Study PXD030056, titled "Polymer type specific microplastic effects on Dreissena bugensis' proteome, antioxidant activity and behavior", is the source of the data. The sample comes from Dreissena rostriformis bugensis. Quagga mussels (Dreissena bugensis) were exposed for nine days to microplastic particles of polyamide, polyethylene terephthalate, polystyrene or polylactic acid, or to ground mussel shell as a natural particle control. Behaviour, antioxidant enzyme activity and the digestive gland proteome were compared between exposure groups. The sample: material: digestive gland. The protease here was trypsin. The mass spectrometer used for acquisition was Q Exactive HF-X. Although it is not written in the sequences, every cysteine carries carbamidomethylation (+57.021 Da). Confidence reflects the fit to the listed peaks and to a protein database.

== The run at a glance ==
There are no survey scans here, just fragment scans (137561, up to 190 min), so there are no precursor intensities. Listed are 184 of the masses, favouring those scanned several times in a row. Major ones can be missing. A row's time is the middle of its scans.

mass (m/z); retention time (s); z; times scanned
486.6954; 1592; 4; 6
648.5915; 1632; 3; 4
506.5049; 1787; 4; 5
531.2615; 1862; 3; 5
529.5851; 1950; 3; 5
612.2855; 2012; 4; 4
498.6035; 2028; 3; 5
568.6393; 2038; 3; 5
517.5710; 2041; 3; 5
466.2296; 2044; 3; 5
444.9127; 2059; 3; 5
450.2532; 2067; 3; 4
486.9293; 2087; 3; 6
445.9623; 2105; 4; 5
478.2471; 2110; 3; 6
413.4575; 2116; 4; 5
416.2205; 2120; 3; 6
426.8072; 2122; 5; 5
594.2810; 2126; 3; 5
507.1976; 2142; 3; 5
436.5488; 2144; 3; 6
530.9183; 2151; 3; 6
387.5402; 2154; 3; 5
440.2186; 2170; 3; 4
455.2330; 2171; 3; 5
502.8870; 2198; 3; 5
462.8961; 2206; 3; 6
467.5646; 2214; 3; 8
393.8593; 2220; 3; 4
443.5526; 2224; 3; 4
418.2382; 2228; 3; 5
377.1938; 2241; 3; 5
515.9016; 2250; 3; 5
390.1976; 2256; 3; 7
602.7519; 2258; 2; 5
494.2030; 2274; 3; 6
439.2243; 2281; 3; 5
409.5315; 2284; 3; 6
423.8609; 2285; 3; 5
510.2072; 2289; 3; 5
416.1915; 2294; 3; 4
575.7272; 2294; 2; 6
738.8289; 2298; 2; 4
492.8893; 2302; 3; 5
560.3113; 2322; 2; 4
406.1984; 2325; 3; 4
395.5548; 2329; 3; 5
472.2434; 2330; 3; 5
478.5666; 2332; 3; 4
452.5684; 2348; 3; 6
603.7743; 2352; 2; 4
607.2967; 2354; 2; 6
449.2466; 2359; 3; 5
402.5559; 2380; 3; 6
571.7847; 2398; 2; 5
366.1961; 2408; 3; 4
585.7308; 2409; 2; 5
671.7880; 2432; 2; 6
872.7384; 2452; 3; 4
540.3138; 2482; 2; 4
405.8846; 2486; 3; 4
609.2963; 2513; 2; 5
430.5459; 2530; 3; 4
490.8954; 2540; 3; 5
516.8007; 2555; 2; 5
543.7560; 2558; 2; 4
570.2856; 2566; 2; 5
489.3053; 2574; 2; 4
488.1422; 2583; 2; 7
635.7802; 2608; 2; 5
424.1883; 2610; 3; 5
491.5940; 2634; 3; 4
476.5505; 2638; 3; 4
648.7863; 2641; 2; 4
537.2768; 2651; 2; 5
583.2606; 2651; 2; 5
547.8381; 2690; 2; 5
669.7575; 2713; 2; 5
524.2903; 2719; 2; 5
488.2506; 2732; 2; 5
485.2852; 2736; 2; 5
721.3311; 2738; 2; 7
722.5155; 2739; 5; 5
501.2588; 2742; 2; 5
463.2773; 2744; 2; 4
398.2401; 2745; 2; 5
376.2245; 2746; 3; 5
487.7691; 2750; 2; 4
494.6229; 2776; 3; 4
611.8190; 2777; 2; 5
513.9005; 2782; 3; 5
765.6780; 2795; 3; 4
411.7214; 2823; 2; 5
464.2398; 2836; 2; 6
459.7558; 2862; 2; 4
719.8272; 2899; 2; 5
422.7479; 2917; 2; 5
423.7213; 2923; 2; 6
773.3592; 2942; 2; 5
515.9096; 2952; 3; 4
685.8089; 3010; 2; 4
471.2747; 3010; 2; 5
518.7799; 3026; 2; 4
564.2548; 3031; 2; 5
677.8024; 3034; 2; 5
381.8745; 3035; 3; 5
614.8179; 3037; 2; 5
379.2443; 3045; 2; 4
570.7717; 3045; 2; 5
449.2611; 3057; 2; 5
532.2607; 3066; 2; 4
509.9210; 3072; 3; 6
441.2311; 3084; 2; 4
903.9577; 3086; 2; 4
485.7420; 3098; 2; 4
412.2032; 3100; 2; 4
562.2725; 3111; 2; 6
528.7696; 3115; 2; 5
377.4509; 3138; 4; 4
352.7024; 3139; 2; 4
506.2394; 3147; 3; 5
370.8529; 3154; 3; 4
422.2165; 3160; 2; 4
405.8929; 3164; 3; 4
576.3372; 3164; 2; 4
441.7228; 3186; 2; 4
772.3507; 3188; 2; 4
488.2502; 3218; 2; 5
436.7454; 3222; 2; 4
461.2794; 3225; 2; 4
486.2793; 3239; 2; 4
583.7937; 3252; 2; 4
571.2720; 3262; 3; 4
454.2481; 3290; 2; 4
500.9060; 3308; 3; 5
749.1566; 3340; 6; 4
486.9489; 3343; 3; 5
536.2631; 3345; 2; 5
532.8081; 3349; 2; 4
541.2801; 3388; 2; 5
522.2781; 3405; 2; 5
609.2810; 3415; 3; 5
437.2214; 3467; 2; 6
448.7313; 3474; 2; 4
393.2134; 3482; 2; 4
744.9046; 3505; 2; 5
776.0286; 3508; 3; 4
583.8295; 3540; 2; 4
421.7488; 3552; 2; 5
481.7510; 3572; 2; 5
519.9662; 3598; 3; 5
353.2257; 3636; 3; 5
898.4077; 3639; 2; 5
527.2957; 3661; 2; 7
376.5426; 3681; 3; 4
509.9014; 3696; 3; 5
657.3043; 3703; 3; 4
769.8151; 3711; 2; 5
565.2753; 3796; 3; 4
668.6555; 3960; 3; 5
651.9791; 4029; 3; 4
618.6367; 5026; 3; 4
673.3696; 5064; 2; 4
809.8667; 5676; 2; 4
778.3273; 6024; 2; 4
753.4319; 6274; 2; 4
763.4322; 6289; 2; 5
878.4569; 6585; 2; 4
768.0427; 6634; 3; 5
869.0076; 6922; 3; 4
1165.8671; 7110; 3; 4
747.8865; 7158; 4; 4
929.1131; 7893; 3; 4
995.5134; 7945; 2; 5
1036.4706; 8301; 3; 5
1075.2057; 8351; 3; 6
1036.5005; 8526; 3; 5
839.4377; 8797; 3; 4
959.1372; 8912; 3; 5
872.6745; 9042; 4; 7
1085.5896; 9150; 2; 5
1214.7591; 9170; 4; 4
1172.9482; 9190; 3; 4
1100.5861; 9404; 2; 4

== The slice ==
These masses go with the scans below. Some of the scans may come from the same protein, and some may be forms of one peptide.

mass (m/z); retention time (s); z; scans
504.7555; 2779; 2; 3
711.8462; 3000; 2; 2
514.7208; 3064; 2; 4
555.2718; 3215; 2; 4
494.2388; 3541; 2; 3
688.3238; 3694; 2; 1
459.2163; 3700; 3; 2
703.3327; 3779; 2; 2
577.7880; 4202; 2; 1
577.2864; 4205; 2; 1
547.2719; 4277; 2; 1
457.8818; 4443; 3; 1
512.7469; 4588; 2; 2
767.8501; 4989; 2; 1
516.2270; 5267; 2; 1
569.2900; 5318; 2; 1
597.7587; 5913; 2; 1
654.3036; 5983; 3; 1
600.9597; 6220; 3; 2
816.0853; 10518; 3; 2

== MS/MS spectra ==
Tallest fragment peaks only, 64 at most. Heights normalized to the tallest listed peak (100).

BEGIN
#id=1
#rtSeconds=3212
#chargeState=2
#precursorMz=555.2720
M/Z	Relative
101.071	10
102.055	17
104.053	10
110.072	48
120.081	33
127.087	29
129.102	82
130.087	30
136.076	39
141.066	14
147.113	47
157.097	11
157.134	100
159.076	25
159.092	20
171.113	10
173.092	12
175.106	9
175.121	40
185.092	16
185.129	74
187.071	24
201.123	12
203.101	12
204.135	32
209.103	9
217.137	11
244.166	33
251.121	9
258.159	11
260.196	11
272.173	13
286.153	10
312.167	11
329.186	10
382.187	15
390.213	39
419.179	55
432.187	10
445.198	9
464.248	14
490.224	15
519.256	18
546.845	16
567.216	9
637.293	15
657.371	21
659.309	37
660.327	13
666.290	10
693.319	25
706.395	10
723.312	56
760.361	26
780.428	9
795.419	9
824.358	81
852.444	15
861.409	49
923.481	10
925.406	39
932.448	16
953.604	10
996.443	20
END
Proposed sequence: LATTGM[+15.9949]EWGK - good, 90%
Annotated peaks: [(102.055, "immonium E"), (104.053, "immonium M"), (129.102, "y1-H2O"), (130.087, "y1-NH3"), (147.113, "y1"), (157.134, "a2"), (159.092, "immonium W"), (185.129, "b2"), (204.135, "y2"), (390.213, "y3"), (519.256, "y4"), (659.309, "y6-CH4SO"), (666.290, "y5"), (723.312, "y6"), (760.361, "y7-CH4SO"), (824.358, "y7"), (861.409, "y8-CH4SO"), (925.406, "y8"), (932.448, "y9-CH4SO"), (996.443, "y9")]

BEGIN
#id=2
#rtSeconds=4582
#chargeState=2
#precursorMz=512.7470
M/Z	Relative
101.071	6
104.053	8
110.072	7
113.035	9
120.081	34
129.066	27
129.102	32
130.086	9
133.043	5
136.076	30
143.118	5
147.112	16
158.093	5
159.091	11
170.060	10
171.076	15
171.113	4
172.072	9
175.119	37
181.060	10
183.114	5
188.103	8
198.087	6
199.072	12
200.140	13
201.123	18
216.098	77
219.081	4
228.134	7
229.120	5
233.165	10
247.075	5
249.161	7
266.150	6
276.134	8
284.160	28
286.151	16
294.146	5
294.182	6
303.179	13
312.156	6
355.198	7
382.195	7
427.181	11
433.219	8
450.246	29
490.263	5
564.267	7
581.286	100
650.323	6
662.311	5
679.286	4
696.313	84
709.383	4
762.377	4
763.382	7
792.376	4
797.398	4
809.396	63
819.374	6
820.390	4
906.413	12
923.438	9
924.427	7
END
Proposed sequence: TNLDMFQR - firm, 99%
Annotated peaks: [(101.071, "immonium Q"), (104.053, "immonium M"), (120.081, "immonium F"), (158.093, "y1-NH3"), (175.119, "y1"), (188.103, "a2"), (198.087, "b2-H2O"), (199.072, "b2-NH3"), (200.140, "int NL-CO"), (201.123, "int LD-CO"), (216.098, "b2"), (219.081, "int DM-CO"), (228.134, "int NL"), (229.120, "int LD"), (247.075, "int DM"), (276.134, "int FQ"), (286.151, "y2-NH3"), (303.179, "y2"), (312.156, "b3-NH3"), (427.181, "b4-NH3"), (433.219, "y3-NH3"), (450.246, "y3"), (564.267, "y4-NH3"), (581.286, "y4"), (679.286, "y5-NH3"), (696.313, "y5"), (792.376, "y6-NH3"), (809.396, "y6"), (906.413, "y7-NH3"), (923.438, "y7")]

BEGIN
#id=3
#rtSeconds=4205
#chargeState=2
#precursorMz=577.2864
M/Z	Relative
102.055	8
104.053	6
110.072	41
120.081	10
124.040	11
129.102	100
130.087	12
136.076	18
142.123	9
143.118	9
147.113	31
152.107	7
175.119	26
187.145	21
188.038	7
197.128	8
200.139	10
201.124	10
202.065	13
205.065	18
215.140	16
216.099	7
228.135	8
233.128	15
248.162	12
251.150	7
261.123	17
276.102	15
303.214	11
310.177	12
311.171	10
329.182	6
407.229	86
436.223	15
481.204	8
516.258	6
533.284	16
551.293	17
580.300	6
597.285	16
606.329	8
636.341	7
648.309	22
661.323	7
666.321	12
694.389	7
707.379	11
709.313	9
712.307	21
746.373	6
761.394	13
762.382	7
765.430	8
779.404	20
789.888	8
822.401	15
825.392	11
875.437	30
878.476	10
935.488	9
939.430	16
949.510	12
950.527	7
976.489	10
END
Proposed sequence: LTNLDM[+15.9949]FQR - firm, 99%
Annotated peaks: [(104.053, "immonium M"), (120.081, "immonium F"), (175.119, "y1"), (187.145, "a2"), (197.128, "b2-H2O"), (215.140, "b2"), (311.171, "b3-H2O"), (329.182, "b3"), (533.284, "y4-CH4SO"), (597.285, "y4"), (648.309, "y5-CH4SO"), (712.307, "y5"), (761.394, "y6-CH4SO"), (825.392, "y6"), (875.437, "y7-CH4SO"), (939.430, "y7"), (976.489, "y8-CH4SO")]
Probable second peptide in the scan: IKADKDNHVLHVIDTGIGMTK [z=4] - y1 147.113, y2 248.162, y4 436.223, y6 606.329, y7 707.379, y8 822.401, y9 935.488

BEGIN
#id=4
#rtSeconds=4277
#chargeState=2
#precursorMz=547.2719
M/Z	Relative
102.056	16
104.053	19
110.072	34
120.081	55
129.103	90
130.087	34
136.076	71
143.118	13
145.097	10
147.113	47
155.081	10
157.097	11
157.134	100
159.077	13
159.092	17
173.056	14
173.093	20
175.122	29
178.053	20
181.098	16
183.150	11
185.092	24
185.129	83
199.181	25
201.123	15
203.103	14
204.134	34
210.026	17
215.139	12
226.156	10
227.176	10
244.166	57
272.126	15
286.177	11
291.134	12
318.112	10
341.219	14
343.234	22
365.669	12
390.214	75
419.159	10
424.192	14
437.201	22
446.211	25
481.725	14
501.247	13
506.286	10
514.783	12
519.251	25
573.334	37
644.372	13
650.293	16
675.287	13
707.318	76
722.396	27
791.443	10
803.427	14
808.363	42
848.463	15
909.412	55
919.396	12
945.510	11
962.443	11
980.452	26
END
Compared with scan 1, this peptide measures about 16.00 Da lighter. The peaks in common include scan 1's b2, y1, y2, y3 and y4. Moved by the same mass: that scan's y5 to 650.293, y6 to 707.318, y7 to 808.363, y8 to 909.412, y9 to 980.452.
Proposed sequence: LATTGMEWGK - firm, 99%
Annotated peaks: [(102.056, "immonium E"), (104.053, "immonium M"), (129.103, "y1-H2O"), (130.087, "y1-NH3"), (145.097, "int AT-CO"), (147.113, "y1"), (155.081, "int AT-H2O"), (157.134, "a2"), (159.077, "int TG"), (159.092, "immonium W"), (173.093, "int AT"), (185.092, "int TT-H2O"), (185.129, "b2"), (203.103, "int TT"), (204.134, "y2"), (286.177, "b3"), (318.112, "int GME"), (390.214, "y3"), (419.159, "int TGME"), (481.725, "y9-H2O++"), (501.247, "y4-H2O"), (519.251, "y4"), (650.293, "y5"), (707.318, "y6"), (808.363, "y7"), (909.412, "y8"), (962.443, "y9-H2O"), (980.452, "y9")]

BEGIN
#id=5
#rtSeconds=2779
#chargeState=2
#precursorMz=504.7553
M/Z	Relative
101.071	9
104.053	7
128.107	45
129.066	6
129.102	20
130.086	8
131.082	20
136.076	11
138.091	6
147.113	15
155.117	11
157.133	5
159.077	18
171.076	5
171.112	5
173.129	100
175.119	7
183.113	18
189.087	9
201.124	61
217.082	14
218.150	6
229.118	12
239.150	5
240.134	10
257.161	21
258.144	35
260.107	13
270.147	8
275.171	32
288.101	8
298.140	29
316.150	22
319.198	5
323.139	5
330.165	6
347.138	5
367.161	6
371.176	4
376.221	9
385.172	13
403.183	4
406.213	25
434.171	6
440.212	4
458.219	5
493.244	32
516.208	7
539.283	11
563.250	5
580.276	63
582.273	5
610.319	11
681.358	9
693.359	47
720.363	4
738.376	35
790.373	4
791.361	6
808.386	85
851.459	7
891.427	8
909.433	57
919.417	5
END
Proposed sequence: VTDLASM[+15.9949]QK - good, 95%
Annotated peaks: [(101.071, "immonium Q"), (104.053, "immonium M"), (129.102, "y1-H2O"), (130.086, "y1-NH3"), (131.082, "int AS-CO"), (147.113, "y1"), (159.077, "int AS"), (173.129, "a2"), (183.113, "b2-H2O"), (189.087, "int TD-CO"), (201.124, "b2"), (217.082, "int TD"), (229.118, "int DL"), (257.161, "y2-H2O"), (258.144, "y2-NH3"), (275.171, "y2"), (298.140, "b3-H2O"), (316.150, "b3"), (330.165, "int TDL"), (434.171, "int ASM[+15.9949]Q"), (563.250, "y5-NH3"), (580.276, "y5"), (693.359, "y6"), (790.373, "y7-H2O"), (791.361, "y7-NH3"), (808.386, "y7"), (891.427, "y8-H2O"), (909.433, "y8")]

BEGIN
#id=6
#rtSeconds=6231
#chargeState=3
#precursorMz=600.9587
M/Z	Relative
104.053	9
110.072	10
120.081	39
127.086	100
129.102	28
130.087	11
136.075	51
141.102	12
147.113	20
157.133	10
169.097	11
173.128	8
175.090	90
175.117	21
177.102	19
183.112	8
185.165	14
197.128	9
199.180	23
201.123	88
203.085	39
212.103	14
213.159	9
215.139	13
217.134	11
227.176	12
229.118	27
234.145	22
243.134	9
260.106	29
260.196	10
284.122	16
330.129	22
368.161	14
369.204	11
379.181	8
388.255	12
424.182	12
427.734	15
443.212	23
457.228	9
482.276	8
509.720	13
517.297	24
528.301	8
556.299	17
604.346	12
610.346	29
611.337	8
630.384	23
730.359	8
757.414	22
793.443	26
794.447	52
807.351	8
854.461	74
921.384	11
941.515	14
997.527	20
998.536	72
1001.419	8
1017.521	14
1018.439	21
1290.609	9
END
Proposed sequence: DLNPADGTYPFGALGHR - firm, 99%
Annotated peaks: [(110.072, "immonium H"), (120.081, "immonium F"), (136.075, "immonium Y"), (175.117, "y1"), (201.123, "a2"), (229.118, "b2"), (284.122, "int PAD"), (369.204, "y3"), (427.734, "y8++"), (482.276, "y4"), (610.346, "y6"), (757.414, "y7"), (854.461, "y8"), (1017.521, "y9"), (1290.609, "y12")]

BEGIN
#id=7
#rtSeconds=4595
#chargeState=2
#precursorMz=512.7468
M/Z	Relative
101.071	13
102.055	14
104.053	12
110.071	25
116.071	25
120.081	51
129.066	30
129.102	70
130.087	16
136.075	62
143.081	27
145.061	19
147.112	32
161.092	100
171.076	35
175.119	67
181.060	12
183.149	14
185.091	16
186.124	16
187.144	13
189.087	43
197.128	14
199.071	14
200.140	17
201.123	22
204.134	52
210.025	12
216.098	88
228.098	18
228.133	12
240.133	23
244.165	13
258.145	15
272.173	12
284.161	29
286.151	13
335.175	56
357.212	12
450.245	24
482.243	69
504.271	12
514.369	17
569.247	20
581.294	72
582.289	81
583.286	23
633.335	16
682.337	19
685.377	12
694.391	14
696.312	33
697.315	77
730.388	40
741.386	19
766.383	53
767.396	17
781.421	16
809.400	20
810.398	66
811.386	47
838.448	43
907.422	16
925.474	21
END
The same precursor as scan 2 and at about the same time. The peaks in common include scan 2's b2, y1, y3, y4, y5 and y6.
Proposed sequence: TNLDMFQR - firm, 99%
Annotated peaks: [(101.071, "immonium Q"), (104.053, "immonium M"), (120.081, "immonium F"), (175.119, "y1"), (199.071, "b2-NH3"), (216.098, "b2"), (286.151, "y2-NH3"), (450.245, "y3"), (581.294, "y4"), (696.312, "y5"), (809.400, "y6")]

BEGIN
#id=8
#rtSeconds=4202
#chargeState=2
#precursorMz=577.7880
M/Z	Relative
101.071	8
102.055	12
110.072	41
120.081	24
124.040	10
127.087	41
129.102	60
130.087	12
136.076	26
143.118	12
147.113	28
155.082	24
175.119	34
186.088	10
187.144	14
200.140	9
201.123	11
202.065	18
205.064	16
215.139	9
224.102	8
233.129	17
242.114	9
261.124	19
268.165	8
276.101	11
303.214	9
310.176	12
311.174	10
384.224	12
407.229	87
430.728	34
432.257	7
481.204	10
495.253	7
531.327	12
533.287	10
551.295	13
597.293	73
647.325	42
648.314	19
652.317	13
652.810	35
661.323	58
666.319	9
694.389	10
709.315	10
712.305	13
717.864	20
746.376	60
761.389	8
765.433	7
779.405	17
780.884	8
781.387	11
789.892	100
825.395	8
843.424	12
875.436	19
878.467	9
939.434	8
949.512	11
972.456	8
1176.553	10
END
Proposed sequence: LTNLDM[+15.9949]FQR isolated at M+1 - good, 85%
Annotated peaks: [(101.071, "immonium Q"), (120.081, "immonium F"), (175.119, "y1"), (187.144, "a2"), (215.139, "b2"), (311.174, "b3-H2O"), (533.287, "y4-CH4SO"), (648.314, "y5-CH4SO"), (712.305, "y5"), (761.389, "y6-CH4SO"), (825.395, "y6"), (875.436, "y7-CH4SO"), (939.434, "y7")]

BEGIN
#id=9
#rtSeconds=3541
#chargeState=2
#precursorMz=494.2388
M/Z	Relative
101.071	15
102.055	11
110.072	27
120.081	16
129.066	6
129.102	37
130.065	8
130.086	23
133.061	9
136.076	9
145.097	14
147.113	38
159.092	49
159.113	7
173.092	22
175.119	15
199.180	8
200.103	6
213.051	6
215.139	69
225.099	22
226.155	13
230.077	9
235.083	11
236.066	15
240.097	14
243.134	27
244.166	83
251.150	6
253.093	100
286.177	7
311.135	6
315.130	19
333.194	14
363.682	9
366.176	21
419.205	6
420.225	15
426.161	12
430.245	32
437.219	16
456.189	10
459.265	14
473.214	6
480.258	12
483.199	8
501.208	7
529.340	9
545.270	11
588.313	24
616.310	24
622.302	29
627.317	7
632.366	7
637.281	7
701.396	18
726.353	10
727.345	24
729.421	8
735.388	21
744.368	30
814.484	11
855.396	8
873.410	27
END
Proposed sequence: DHIAM[+15.9949]AWK - fair, 80%
Annotated peaks: [(110.072, "immonium H"), (129.102, "y1-H2O"), (130.086, "y1-NH3"), (147.113, "y1"), (159.092, "immonium W"), (225.099, "a2"), (235.083, "b2-H2O"), (253.093, "b2"), (333.194, "y2"), (366.176, "b3"), (419.205, "b4-H2O"), (437.219, "b4"), (622.302, "y5"), (637.281, "b6-H2O"), (735.388, "y6")]

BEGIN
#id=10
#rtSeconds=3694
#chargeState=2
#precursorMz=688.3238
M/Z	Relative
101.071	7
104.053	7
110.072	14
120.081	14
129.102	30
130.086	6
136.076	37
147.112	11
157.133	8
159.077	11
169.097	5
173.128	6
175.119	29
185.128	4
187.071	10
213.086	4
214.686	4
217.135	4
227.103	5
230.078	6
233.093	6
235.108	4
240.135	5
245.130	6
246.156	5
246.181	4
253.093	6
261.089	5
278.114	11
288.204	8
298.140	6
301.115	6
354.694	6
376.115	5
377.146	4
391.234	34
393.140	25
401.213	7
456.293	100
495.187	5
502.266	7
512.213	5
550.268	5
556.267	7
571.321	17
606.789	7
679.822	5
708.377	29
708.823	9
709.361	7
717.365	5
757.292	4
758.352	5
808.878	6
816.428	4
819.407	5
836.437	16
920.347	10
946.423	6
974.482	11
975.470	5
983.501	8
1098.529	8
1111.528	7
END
Proposed sequence: YNDFQHDPLAR - firm, 99%
Annotated peaks: [(101.071, "immonium Q"), (110.072, "immonium H"), (120.081, "immonium F"), (136.076, "immonium Y"), (157.133, "int LA-CO"), (175.119, "y1"), (185.128, "int LA"), (213.086, "int DP"), (230.078, "int ND"), (246.156, "y2"), (253.093, "int HD"), (261.089, "b2-NH3"), (278.114, "b2"), (354.694, "y6++"), (376.115, "b3-NH3"), (377.146, "int NDF"), (393.140, "b3"), (456.293, "y4"), (571.321, "y5"), (606.789, "y10++"), (708.377, "y6"), (819.407, "y7-NH3"), (836.437, "y7"), (920.347, "b7"), (983.501, "y8"), (1098.529, "y9")]

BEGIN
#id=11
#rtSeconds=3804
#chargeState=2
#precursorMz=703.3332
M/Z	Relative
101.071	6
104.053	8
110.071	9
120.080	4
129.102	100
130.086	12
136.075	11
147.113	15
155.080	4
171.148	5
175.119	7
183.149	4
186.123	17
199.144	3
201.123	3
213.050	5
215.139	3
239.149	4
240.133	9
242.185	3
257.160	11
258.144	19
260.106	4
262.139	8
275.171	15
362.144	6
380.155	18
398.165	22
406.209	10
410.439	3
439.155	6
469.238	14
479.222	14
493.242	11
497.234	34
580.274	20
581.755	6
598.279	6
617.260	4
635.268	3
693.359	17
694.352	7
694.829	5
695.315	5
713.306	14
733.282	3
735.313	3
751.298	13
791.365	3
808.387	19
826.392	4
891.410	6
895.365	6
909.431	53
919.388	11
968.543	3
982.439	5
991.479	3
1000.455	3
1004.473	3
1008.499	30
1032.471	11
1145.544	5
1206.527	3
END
Compared with scan 5, the neutral mass is about 397.16 Da heavier. Recurring here: that scan's y1, y2, y5, y6, y7 and y8. Shifted by that mass: scan 5's b2 to 598.279 (b6 here), b3 to 713.306 (b7 here).
Proposed sequence: DN[-17.0265]GKVTDLASM[+15.9949]QK - fair, 70%
Annotated peaks: [(101.071, "immonium Q"), (104.053, "immonium M"), (129.102, "y1-H2O"), (130.086, "y1-NH3"), (147.113, "y1"), (186.123, "int GK"), (201.123, "int VT"), (213.050, "b2"), (257.160, "y2-H2O"), (258.144, "y2-NH3"), (275.171, "y2"), (380.155, "b4-H2O"), (398.165, "b4"), (469.238, "a5"), (479.222, "b5-H2O"), (497.234, "b5"), (580.274, "y5"), (598.279, "b6"), (693.359, "y6"), (713.306, "b7"), (791.365, "y7-NH3"), (808.387, "y7"), (826.392, "b8"), (909.431, "y8"), (991.479, "y9-NH3"), (1008.499, "y9")]

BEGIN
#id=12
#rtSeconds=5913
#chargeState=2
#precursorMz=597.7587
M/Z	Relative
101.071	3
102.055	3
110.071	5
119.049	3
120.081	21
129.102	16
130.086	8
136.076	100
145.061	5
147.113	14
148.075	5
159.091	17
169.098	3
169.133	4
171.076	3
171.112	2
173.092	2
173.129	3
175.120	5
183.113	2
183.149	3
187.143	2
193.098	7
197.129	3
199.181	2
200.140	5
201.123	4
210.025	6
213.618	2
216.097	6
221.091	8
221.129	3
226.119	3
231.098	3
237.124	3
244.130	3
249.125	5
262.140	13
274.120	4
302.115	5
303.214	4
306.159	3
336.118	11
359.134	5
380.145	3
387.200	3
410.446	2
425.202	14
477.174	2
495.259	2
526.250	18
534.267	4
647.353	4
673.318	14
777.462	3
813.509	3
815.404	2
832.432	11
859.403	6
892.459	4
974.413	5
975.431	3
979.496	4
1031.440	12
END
Proposed sequence: YGDWFTYDK - firm, 99%
Annotated peaks: [(120.081, "immonium F"), (129.102, "y1-H2O"), (130.086, "y1-NH3"), (136.076, "immonium Y"), (147.113, "y1"), (159.091, "immonium W"), (193.098, "a2"), (221.091, "b2"), (221.129, "int FT-CO"), (244.130, "y2-H2O"), (249.125, "int FT"), (262.140, "y2"), (274.120, "int DW-CO"), (302.115, "int DW"), (336.118, "b3"), (359.134, "int GDW"), (380.145, "int TYD"), (425.202, "y3"), (526.250, "y4"), (673.318, "y5"), (859.403, "y6"), (1031.440, "y8")]

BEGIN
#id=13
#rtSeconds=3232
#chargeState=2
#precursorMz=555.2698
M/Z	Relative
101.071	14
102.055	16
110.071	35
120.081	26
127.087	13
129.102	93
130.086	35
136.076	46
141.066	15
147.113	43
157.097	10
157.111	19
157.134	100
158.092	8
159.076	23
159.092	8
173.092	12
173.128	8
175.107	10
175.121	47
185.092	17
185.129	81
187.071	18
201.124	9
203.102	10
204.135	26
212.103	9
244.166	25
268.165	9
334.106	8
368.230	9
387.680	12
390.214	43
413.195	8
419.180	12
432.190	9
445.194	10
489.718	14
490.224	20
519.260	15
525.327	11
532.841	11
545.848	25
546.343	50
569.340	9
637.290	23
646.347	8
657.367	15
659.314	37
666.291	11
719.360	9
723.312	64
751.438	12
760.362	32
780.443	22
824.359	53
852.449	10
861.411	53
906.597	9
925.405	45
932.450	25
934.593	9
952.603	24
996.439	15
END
Same precursor as scan 1 and at about the same time. The peaks in common include scan 1's y2, y3, y4, y5, y6, y7, y8 and y9.
Proposed sequence: LATTGM[+15.9949]EWGK - firm, 99%
Annotated peaks: [(102.055, "immonium E"), (129.102, "y1-H2O"), (130.086, "y1-NH3"), (147.113, "y1"), (157.134, "a2"), (159.092, "immonium W"), (185.129, "b2"), (204.135, "y2"), (268.165, "b3-H2O"), (334.106, "int GM[+15.9949]E"), (390.214, "y3"), (489.718, "y9-H2O++"), (519.260, "y4"), (659.314, "y6-CH4SO"), (666.291, "y5"), (723.312, "y6"), (760.362, "y7-CH4SO"), (824.359, "y7"), (861.411, "y8-CH4SO"), (925.405, "y8"), (932.450, "y9-CH4SO"), (996.439, "y9")]

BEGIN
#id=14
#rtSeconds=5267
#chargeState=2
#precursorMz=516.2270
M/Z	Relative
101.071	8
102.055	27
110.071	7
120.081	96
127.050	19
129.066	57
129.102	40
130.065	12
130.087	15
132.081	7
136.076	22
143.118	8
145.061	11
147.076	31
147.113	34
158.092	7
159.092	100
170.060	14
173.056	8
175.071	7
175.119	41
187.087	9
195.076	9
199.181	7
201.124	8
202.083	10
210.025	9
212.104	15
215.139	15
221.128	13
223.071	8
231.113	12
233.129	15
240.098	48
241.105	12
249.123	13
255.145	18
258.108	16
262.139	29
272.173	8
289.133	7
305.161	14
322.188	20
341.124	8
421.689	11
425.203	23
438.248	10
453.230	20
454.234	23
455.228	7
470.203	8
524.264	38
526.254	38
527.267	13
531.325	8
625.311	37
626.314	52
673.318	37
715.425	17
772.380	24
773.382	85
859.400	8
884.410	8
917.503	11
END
Relative to scan 12, this peptide measures about 163.06 Da lighter. Recurring here: that scan's y1, y2, y3, y4, y5 and y6. Shifted by that mass: that scan's b3 to 173.056 (b2 here).
Proposed sequence: GDWFTYDK - firm, 99%
Annotated peaks: [(120.081, "immonium F"), (129.102, "y1-H2O"), (130.087, "y1-NH3"), (136.076, "immonium Y"), (145.061, "a2"), (147.113, "y1"), (159.092, "immonium W"), (173.056, "b2"), (262.139, "y2"), (341.124, "b3-H2O"), (421.689, "y6-NH3++"), (425.203, "y3"), (526.254, "y4"), (673.318, "y5"), (859.400, "y6")]

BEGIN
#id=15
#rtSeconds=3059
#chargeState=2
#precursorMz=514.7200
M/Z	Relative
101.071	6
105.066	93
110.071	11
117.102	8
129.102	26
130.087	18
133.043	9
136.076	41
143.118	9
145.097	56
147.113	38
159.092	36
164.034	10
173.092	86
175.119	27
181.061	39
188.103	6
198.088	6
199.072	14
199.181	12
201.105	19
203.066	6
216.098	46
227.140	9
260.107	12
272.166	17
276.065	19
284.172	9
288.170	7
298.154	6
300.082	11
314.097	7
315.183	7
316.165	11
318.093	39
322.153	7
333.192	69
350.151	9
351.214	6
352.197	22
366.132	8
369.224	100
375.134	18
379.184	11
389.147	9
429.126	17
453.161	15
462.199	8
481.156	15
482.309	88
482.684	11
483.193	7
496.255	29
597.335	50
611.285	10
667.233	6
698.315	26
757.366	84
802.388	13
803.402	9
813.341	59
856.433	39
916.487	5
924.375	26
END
Proposed sequence: SQDSDYWK - firm, 98%
Annotated peaks: [(101.071, "immonium Q"), (129.102, "y1-H2O"), (130.087, "y1-NH3"), (136.076, "immonium Y"), (147.113, "y1"), (159.092, "immonium W"), (188.103, "a2"), (198.088, "b2-H2O"), (199.072, "b2-NH3"), (216.098, "b2"), (300.082, "int DSD-H2O"), (314.097, "b3-NH3"), (315.183, "y2-H2O"), (316.165, "y2-NH3"), (318.093, "int DSD"), (333.192, "y2"), (366.132, "int SDY"), (462.199, "y7-H2O++"), (481.156, "int DSDY"), (496.255, "y3"), (611.285, "y4"), (698.315, "y5"), (813.341, "y6"), (924.375, "y7-NH3")]
Probable second peptide in the scan: TAVCDIPPR [z=2] - b2 173.092, y1 175.119, y3 369.224, y4 482.309, y5 597.335, y6 757.366, y7 856.433

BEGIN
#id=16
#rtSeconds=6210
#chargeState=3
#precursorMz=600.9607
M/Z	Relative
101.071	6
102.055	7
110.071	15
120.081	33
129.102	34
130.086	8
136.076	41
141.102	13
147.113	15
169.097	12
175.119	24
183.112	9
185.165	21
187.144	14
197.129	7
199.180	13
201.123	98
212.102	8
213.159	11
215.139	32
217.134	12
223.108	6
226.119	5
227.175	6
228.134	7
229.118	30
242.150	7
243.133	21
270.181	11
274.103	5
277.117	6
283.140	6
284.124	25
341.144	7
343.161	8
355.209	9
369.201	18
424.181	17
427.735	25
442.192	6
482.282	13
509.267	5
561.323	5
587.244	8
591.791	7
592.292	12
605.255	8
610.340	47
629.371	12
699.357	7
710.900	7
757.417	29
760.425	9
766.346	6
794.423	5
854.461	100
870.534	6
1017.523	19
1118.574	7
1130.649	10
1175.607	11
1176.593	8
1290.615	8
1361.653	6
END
Same precursor as scan 6 and at about the same time. The peaks in common include scan 6's y3, y4, y6, y7, y8, y8++, y9 and y12.
Proposed sequence: DLNPADGTYPFGALGHR - firm, 99%
Annotated peaks: [(110.071, "immonium H"), (120.081, "immonium F"), (136.076, "immonium Y"), (141.102, "int PA-CO"), (169.097, "int PA"), (175.119, "y1"), (201.123, "a2"), (212.102, "int NP"), (228.134, "int LN"), (229.118, "b2"), (242.150, "int GAL"), (274.103, "int DGT"), (283.140, "int NPA"), (284.124, "int PAD"), (341.144, "int PADG"), (343.161, "b3"), (369.201, "y3"), (427.735, "y8++"), (442.192, "int PADGT"), (482.282, "y4"), (509.267, "y9++"), (605.255, "int PADGTY"), (610.340, "y6"), (757.417, "y7"), (766.346, "b8-H2O"), (854.461, "y8"), (1017.523, "y9"), (1118.574, "y10"), (1175.607, "y11"), (1290.615, "y12"), (1361.653, "y13")]

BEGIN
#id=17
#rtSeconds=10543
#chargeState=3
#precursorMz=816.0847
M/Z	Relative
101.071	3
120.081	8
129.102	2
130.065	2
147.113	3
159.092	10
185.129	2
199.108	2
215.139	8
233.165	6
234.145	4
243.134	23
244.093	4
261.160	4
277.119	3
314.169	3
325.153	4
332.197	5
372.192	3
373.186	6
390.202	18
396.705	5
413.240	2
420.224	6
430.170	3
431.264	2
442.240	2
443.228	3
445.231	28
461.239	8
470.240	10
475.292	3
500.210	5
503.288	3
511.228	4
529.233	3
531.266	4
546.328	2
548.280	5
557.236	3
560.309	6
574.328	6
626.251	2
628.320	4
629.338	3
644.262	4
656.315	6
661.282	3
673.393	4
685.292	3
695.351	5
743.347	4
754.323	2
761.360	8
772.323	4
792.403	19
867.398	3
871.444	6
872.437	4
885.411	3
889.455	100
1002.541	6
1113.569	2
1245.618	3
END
Proposed sequence: LEFIAVSGPTWDQLPPFQWSK - firm, 99%
Annotated peaks: [(101.071, "immonium Q"), (120.081, "immonium F"), (129.102, "y1-H2O"), (147.113, "y1"), (159.092, "immonium W"), (185.129, "int IA"), (199.108, "int PT"), (215.139, "a2"), (233.165, "int FI-CO"), (234.145, "y2"), (243.134, "b2"), (244.093, "int DQ"), (261.160, "int FI"), (277.119, "int EF"), (332.197, "int FIA"), (372.192, "b3-H2O"), (373.186, "int PFQ"), (390.202, "b3"), (396.705, "y6++"), (420.224, "y3"), (430.170, "int WDQ"), (431.264, "int FIAV"), (445.231, "y7++"), (461.239, "int EFIA"), (470.240, "int PPFQ"), (475.292, "a4"), (500.210, "int PTWD"), (503.288, "b4"), (546.328, "a5"), (548.280, "y4"), (574.328, "b5"), (656.315, "int PPFQW"), (673.393, "b6"), (695.351, "y5"), (743.347, "int PPFQWS"), (792.403, "y6"), (871.444, "y7-H2O"), (872.437, "y7-NH3"), (889.455, "y7"), (1002.541, "y8"), (1113.569, "y9-NH3"), (1245.618, "y10")]

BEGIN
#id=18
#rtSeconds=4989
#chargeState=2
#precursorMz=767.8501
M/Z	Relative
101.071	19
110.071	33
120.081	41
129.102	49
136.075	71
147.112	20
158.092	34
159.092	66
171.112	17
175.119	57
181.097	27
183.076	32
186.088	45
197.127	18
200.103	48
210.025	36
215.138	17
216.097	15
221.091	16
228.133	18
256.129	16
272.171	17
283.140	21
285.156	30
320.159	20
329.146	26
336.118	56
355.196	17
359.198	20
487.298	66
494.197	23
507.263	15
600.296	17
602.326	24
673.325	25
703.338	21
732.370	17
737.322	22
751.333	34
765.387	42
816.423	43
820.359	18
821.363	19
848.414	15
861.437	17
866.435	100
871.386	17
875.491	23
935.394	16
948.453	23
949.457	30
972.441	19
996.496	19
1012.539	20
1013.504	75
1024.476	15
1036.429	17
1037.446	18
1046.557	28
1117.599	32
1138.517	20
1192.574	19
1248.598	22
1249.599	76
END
Relative to scan 12, this peptide measures about 340.18 Da heavier. Recurring here: that scan's b2 and b3. Shifted by that mass: that scan's y1 to 487.298 (y4 here), y2 to 602.326 (y5 here), y3 to 765.387 (y6 here), y4 to 866.435 (y7 here), y5 to 1013.504 (y8 here).
Proposed sequence: YGDWFTYDKSPR - firm, 99%
Annotated peaks: [(120.081, "immonium F"), (136.075, "immonium Y"), (158.092, "y1-NH3"), (159.092, "immonium W"), (175.119, "y1"), (221.091, "b2"), (272.171, "y2"), (336.118, "b3"), (487.298, "y4"), (600.296, "y9++"), (602.326, "y5"), (765.387, "y6"), (866.435, "y7"), (1013.504, "y8")]

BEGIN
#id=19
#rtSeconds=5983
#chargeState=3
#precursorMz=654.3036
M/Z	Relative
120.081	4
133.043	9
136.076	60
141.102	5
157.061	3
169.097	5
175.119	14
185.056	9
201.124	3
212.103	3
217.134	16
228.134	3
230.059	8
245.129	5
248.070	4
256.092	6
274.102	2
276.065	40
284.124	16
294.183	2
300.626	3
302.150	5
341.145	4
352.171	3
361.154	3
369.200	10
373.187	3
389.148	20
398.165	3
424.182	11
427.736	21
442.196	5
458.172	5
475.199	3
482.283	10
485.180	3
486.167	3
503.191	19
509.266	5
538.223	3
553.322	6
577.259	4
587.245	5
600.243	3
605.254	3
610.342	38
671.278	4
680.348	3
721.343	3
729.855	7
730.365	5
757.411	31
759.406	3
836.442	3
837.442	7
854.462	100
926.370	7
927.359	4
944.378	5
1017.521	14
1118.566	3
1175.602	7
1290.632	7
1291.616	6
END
Against scan 16, this peptide measures about 160.03 Da heavier. The peaks in common include scan 16's y7, y8, y8++, y9, y9++, y10, y11 and y12. Shifted by that mass: scan 16's b2 to 389.148 (b3 here), b3 to 503.191 (b4 here).
Proposed sequence: CDLNPADGTYPFGALGHR - firm, 99%
Annotated peaks: [(120.081, "immonium F"), (133.043, "a1"), (136.076, "immonium Y"), (141.102, "int PA-CO"), (169.097, "int PA"), (175.119, "y1"), (212.103, "int NP"), (217.134, "int PF-CO"), (228.134, "int LN"), (245.129, "int PF"), (248.070, "a2"), (256.092, "int DGT-H2O"), (274.102, "int DGT"), (276.065, "b2"), (284.124, "int PAD"), (302.150, "int PFG"), (341.145, "int PADG"), (352.171, "y3-NH3"), (361.154, "a3"), (369.200, "y3"), (373.187, "int PFGA"), (389.148, "b3"), (398.165, "int NPAD"), (427.736, "y8++"), (442.196, "int PADGT"), (475.199, "a4"), (482.283, "y4"), (485.180, "b4-H2O"), (486.167, "b4-NH3"), (503.191, "b4"), (509.266, "y9++"), (553.322, "y5"), (600.243, "b5"), (605.254, "int PADGTY"), (610.342, "y6"), (671.278, "b6"), (721.343, "y14-NH3++"), (729.855, "y14++"), (757.411, "y7"), (837.442, "y8-NH3"), (854.462, "y8"), (926.370, "b9-H2O"), (927.359, "b9-NH3"), (944.378, "b9"), (1017.521, "y9"), (1118.566, "y10"), (1175.602, "y11"), (1290.632, "y12")]

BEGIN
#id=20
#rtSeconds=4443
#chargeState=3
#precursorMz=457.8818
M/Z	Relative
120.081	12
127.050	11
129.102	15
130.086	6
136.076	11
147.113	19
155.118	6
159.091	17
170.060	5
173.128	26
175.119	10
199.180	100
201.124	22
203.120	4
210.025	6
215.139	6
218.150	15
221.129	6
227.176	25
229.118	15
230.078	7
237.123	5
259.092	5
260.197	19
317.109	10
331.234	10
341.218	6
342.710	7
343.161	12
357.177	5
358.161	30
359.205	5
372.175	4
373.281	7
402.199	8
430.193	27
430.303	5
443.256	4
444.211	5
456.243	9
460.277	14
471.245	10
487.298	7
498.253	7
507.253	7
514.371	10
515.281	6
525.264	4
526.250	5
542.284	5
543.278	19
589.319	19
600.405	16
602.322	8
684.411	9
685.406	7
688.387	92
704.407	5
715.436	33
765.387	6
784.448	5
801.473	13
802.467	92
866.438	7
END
Compared with scan 18, the neutral mass is about 163.06 Da lighter. Shared peaks include scan 18's y1, y4, y5, y6 and y7.
Proposed sequence: GDWFTYDKSPR - good, 90%
Annotated peaks: [(120.081, "immonium F"), (136.076, "immonium Y"), (159.091, "immonium W"), (175.119, "y1"), (359.205, "y3"), (487.298, "y4"), (498.253, "y8-H2O++"), (507.253, "y8++"), (602.322, "y5"), (765.387, "y6"), (866.438, "y7")]

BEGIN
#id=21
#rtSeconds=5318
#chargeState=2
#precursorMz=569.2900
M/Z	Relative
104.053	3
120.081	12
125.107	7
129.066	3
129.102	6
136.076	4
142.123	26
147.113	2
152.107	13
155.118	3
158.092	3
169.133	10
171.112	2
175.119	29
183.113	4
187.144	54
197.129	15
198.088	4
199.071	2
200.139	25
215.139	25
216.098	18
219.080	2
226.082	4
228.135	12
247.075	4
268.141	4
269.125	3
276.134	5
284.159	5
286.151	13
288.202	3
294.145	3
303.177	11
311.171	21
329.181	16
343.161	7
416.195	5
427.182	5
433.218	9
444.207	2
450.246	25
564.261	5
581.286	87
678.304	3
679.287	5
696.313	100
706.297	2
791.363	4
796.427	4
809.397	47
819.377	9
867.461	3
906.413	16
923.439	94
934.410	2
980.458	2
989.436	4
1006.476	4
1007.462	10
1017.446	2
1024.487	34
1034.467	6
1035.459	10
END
Against scan 3, this peptide measures about 15.99 Da lighter. Recurring here: scan 3's b2, b3 and y1. Moved by the same mass: that scan's y4 to 581.286, y5 to 696.313, y6 to 809.397, y7 to 923.439.
Proposed sequence: LTNLDMFQR - firm, 99%
Annotated peaks: [(104.053, "immonium M"), (120.081, "immonium F"), (158.092, "y1-NH3"), (175.119, "y1"), (187.144, "a2"), (197.129, "b2-H2O"), (198.088, "int TN-H2O"), (200.139, "int NL-CO"), (215.139, "b2"), (216.098, "int TN"), (219.080, "int DM-CO"), (228.135, "int NL"), (247.075, "int DM"), (276.134, "int FQ"), (286.151, "y2-NH3"), (303.177, "y2"), (311.171, "b3-H2O"), (329.181, "b3"), (343.161, "int NLD"), (433.218, "y3-NH3"), (444.207, "int TNLD"), (450.246, "y3"), (564.261, "y4-NH3"), (581.286, "y4"), (678.304, "y5-H2O"), (679.287, "y5-NH3"), (696.313, "y5"), (809.397, "y6"), (906.413, "y7-NH3"), (923.439, "y7"), (1006.476, "y8-H2O"), (1007.462, "y8-NH3"), (1024.487, "y8")]

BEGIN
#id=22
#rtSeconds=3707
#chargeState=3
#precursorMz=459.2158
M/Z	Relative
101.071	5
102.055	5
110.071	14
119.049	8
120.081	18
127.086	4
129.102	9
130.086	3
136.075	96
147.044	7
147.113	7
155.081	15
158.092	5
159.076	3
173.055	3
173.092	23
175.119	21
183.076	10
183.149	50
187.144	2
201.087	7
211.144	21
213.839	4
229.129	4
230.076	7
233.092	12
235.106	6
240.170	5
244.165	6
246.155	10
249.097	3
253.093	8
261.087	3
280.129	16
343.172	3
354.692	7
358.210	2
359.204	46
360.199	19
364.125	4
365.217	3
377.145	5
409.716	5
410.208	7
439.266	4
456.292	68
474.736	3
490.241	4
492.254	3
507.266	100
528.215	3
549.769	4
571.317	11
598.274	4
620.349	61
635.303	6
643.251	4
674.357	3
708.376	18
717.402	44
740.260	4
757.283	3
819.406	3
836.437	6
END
The same neutral mass as scan 10, in a different charge state and at about the same time. The peaks in common include that scan's y1, y2, y4, y5, y6, y6++ and y7.
Proposed sequence: YNDFQHDPLAR - firm, 99%
Annotated peaks: [(101.071, "immonium Q"), (110.071, "immonium H"), (120.081, "immonium F"), (136.075, "immonium Y"), (158.092, "y1-NH3"), (175.119, "y1"), (229.129, "y2-NH3"), (246.155, "y2"), (261.087, "b2-NH3"), (354.692, "y6++"), (377.145, "int NDF"), (409.716, "y7-H2O++"), (410.208, "y7-NH3++"), (439.266, "y4-NH3"), (456.292, "y4"), (492.254, "y8++"), (528.215, "int DFQH"), (549.769, "y9++"), (571.317, "y5"), (598.274, "y10-NH3++"), (708.376, "y6"), (819.406, "y7-NH3"), (836.437, "y7")]

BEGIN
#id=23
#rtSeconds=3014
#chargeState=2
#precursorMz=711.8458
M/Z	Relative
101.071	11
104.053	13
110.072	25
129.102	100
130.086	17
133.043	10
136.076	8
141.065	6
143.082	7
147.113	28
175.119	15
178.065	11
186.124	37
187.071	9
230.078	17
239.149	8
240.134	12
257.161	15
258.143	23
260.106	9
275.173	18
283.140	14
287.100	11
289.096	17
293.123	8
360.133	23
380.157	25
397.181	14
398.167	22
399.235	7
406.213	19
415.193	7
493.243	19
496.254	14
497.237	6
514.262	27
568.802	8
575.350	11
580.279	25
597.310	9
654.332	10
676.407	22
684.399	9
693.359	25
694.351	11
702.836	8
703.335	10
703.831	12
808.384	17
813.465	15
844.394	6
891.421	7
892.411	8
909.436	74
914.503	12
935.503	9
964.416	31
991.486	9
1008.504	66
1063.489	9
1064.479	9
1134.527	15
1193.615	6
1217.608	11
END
Against scan 5, this peptide measures about 414.18 Da heavier. Recurring here: scan 5's y1, y2, y5, y6, y7 and y8.
Proposed sequence: DNGKVTDLASM[+15.9949]QK - firm, 99%
Annotated peaks: [(101.071, "immonium Q"), (104.053, "immonium M"), (129.102, "y1-H2O"), (130.086, "y1-NH3"), (147.113, "y1"), (186.124, "int GK"), (230.078, "b2"), (257.161, "y2-H2O"), (258.143, "y2-NH3"), (275.173, "y2"), (287.100, "b3"), (397.181, "b4-H2O"), (398.167, "b4-NH3"), (399.235, "int NGKV"), (415.193, "b4"), (496.254, "b5-H2O"), (497.237, "b5-NH3"), (514.262, "b5"), (568.802, "y10++"), (580.279, "y5"), (597.310, "y11++"), (654.332, "y12++"), (693.359, "y6"), (702.836, "prec-H2O++"), (703.335, "prec-NH3++"), (703.831, "prec-NH3++ iso1"), (808.384, "y7"), (891.421, "y8-H2O"), (892.411, "y8-NH3"), (909.436, "y8"), (991.486, "y9-NH3"), (1008.504, "y9"), (1193.615, "y11")]

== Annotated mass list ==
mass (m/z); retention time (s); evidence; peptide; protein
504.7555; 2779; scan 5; VTDLASM[+15.9949]QK; Phospholipase B-like (A0A9D4BIT9)
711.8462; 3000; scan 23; DNGKVTDLASM[+15.9949]QK; Phospholipase B-like (A0A9D4BIT9)
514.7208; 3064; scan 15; SQDSDYWK; Phospholipase B-like (A0A9D4BIT9)
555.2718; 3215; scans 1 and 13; LATTGM[+15.9949]EWGK; Phospholipase B-like (A0A9D4BIT9)
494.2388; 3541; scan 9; DHIAM[+15.9949]AWK (uncertain); Phospholipase B-like (A0A9D4BIT9), if the peptide is right
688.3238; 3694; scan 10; YNDFQHDPLAR; Phospholipase B-like (A0A9D4BIT9)
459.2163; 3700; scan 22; YNDFQHDPLAR; Phospholipase B-like (A0A9D4BIT9)
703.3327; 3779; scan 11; DN[-17.0265]GKVTDLASM[+15.9949]QK (uncertain); Phospholipase B-like (A0A9D4BIT9), if the peptide is right
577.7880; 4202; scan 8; LTNLDM[+15.9949]FQR isolated at M+1; Phospholipase B-like (A0A9D4BIT9)
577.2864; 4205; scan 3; LTNLDM[+15.9949]FQR; Phospholipase B-like (A0A9D4BIT9)
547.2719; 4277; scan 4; LATTGMEWGK; Phospholipase B-like (A0A9D4BIT9)
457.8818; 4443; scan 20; GDWFTYDKSPR; Phospholipase B-like (A0A9D4BIT9)
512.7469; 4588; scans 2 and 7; TNLDMFQR; Phospholipase B-like (A0A9D4BIT9)
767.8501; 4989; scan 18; YGDWFTYDKSPR; Phospholipase B-like (A0A9D4BIT9)
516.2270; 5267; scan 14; GDWFTYDK; Phospholipase B-like (A0A9D4BIT9)
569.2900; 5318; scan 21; LTNLDMFQR; Phospholipase B-like (A0A9D4BIT9)
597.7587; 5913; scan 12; YGDWFTYDK; Phospholipase B-like (A0A9D4BIT9)
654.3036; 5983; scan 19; CDLNPADGTYPFGALGHR; Phospholipase B-like (A0A9D4BIT9)
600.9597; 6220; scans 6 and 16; DLNPADGTYPFGALGHR; Phospholipase B-like (A0A9D4BIT9)
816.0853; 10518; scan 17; LEFIAVSGPTWDQLPPFQWSK; Phospholipase B-like (A0A9D4BIT9)

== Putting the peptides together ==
- Scans 1, 2, 3, 4, 5, 6, 7, 8, 10, 12, 13, 14, 15, 16, 17, 18, 19, 20, 21, 22 and 23: 14 peptides of Phospholipase B-like (DPMN_083818, A0A9D4BIT9, Dreissena polymorpha). These scans cover residues 133-140, 304-313, 395-406, 413-425, 429-439, 456-473 and 482-511 of its 541 residues. Scans 9 and 11 may belong here too.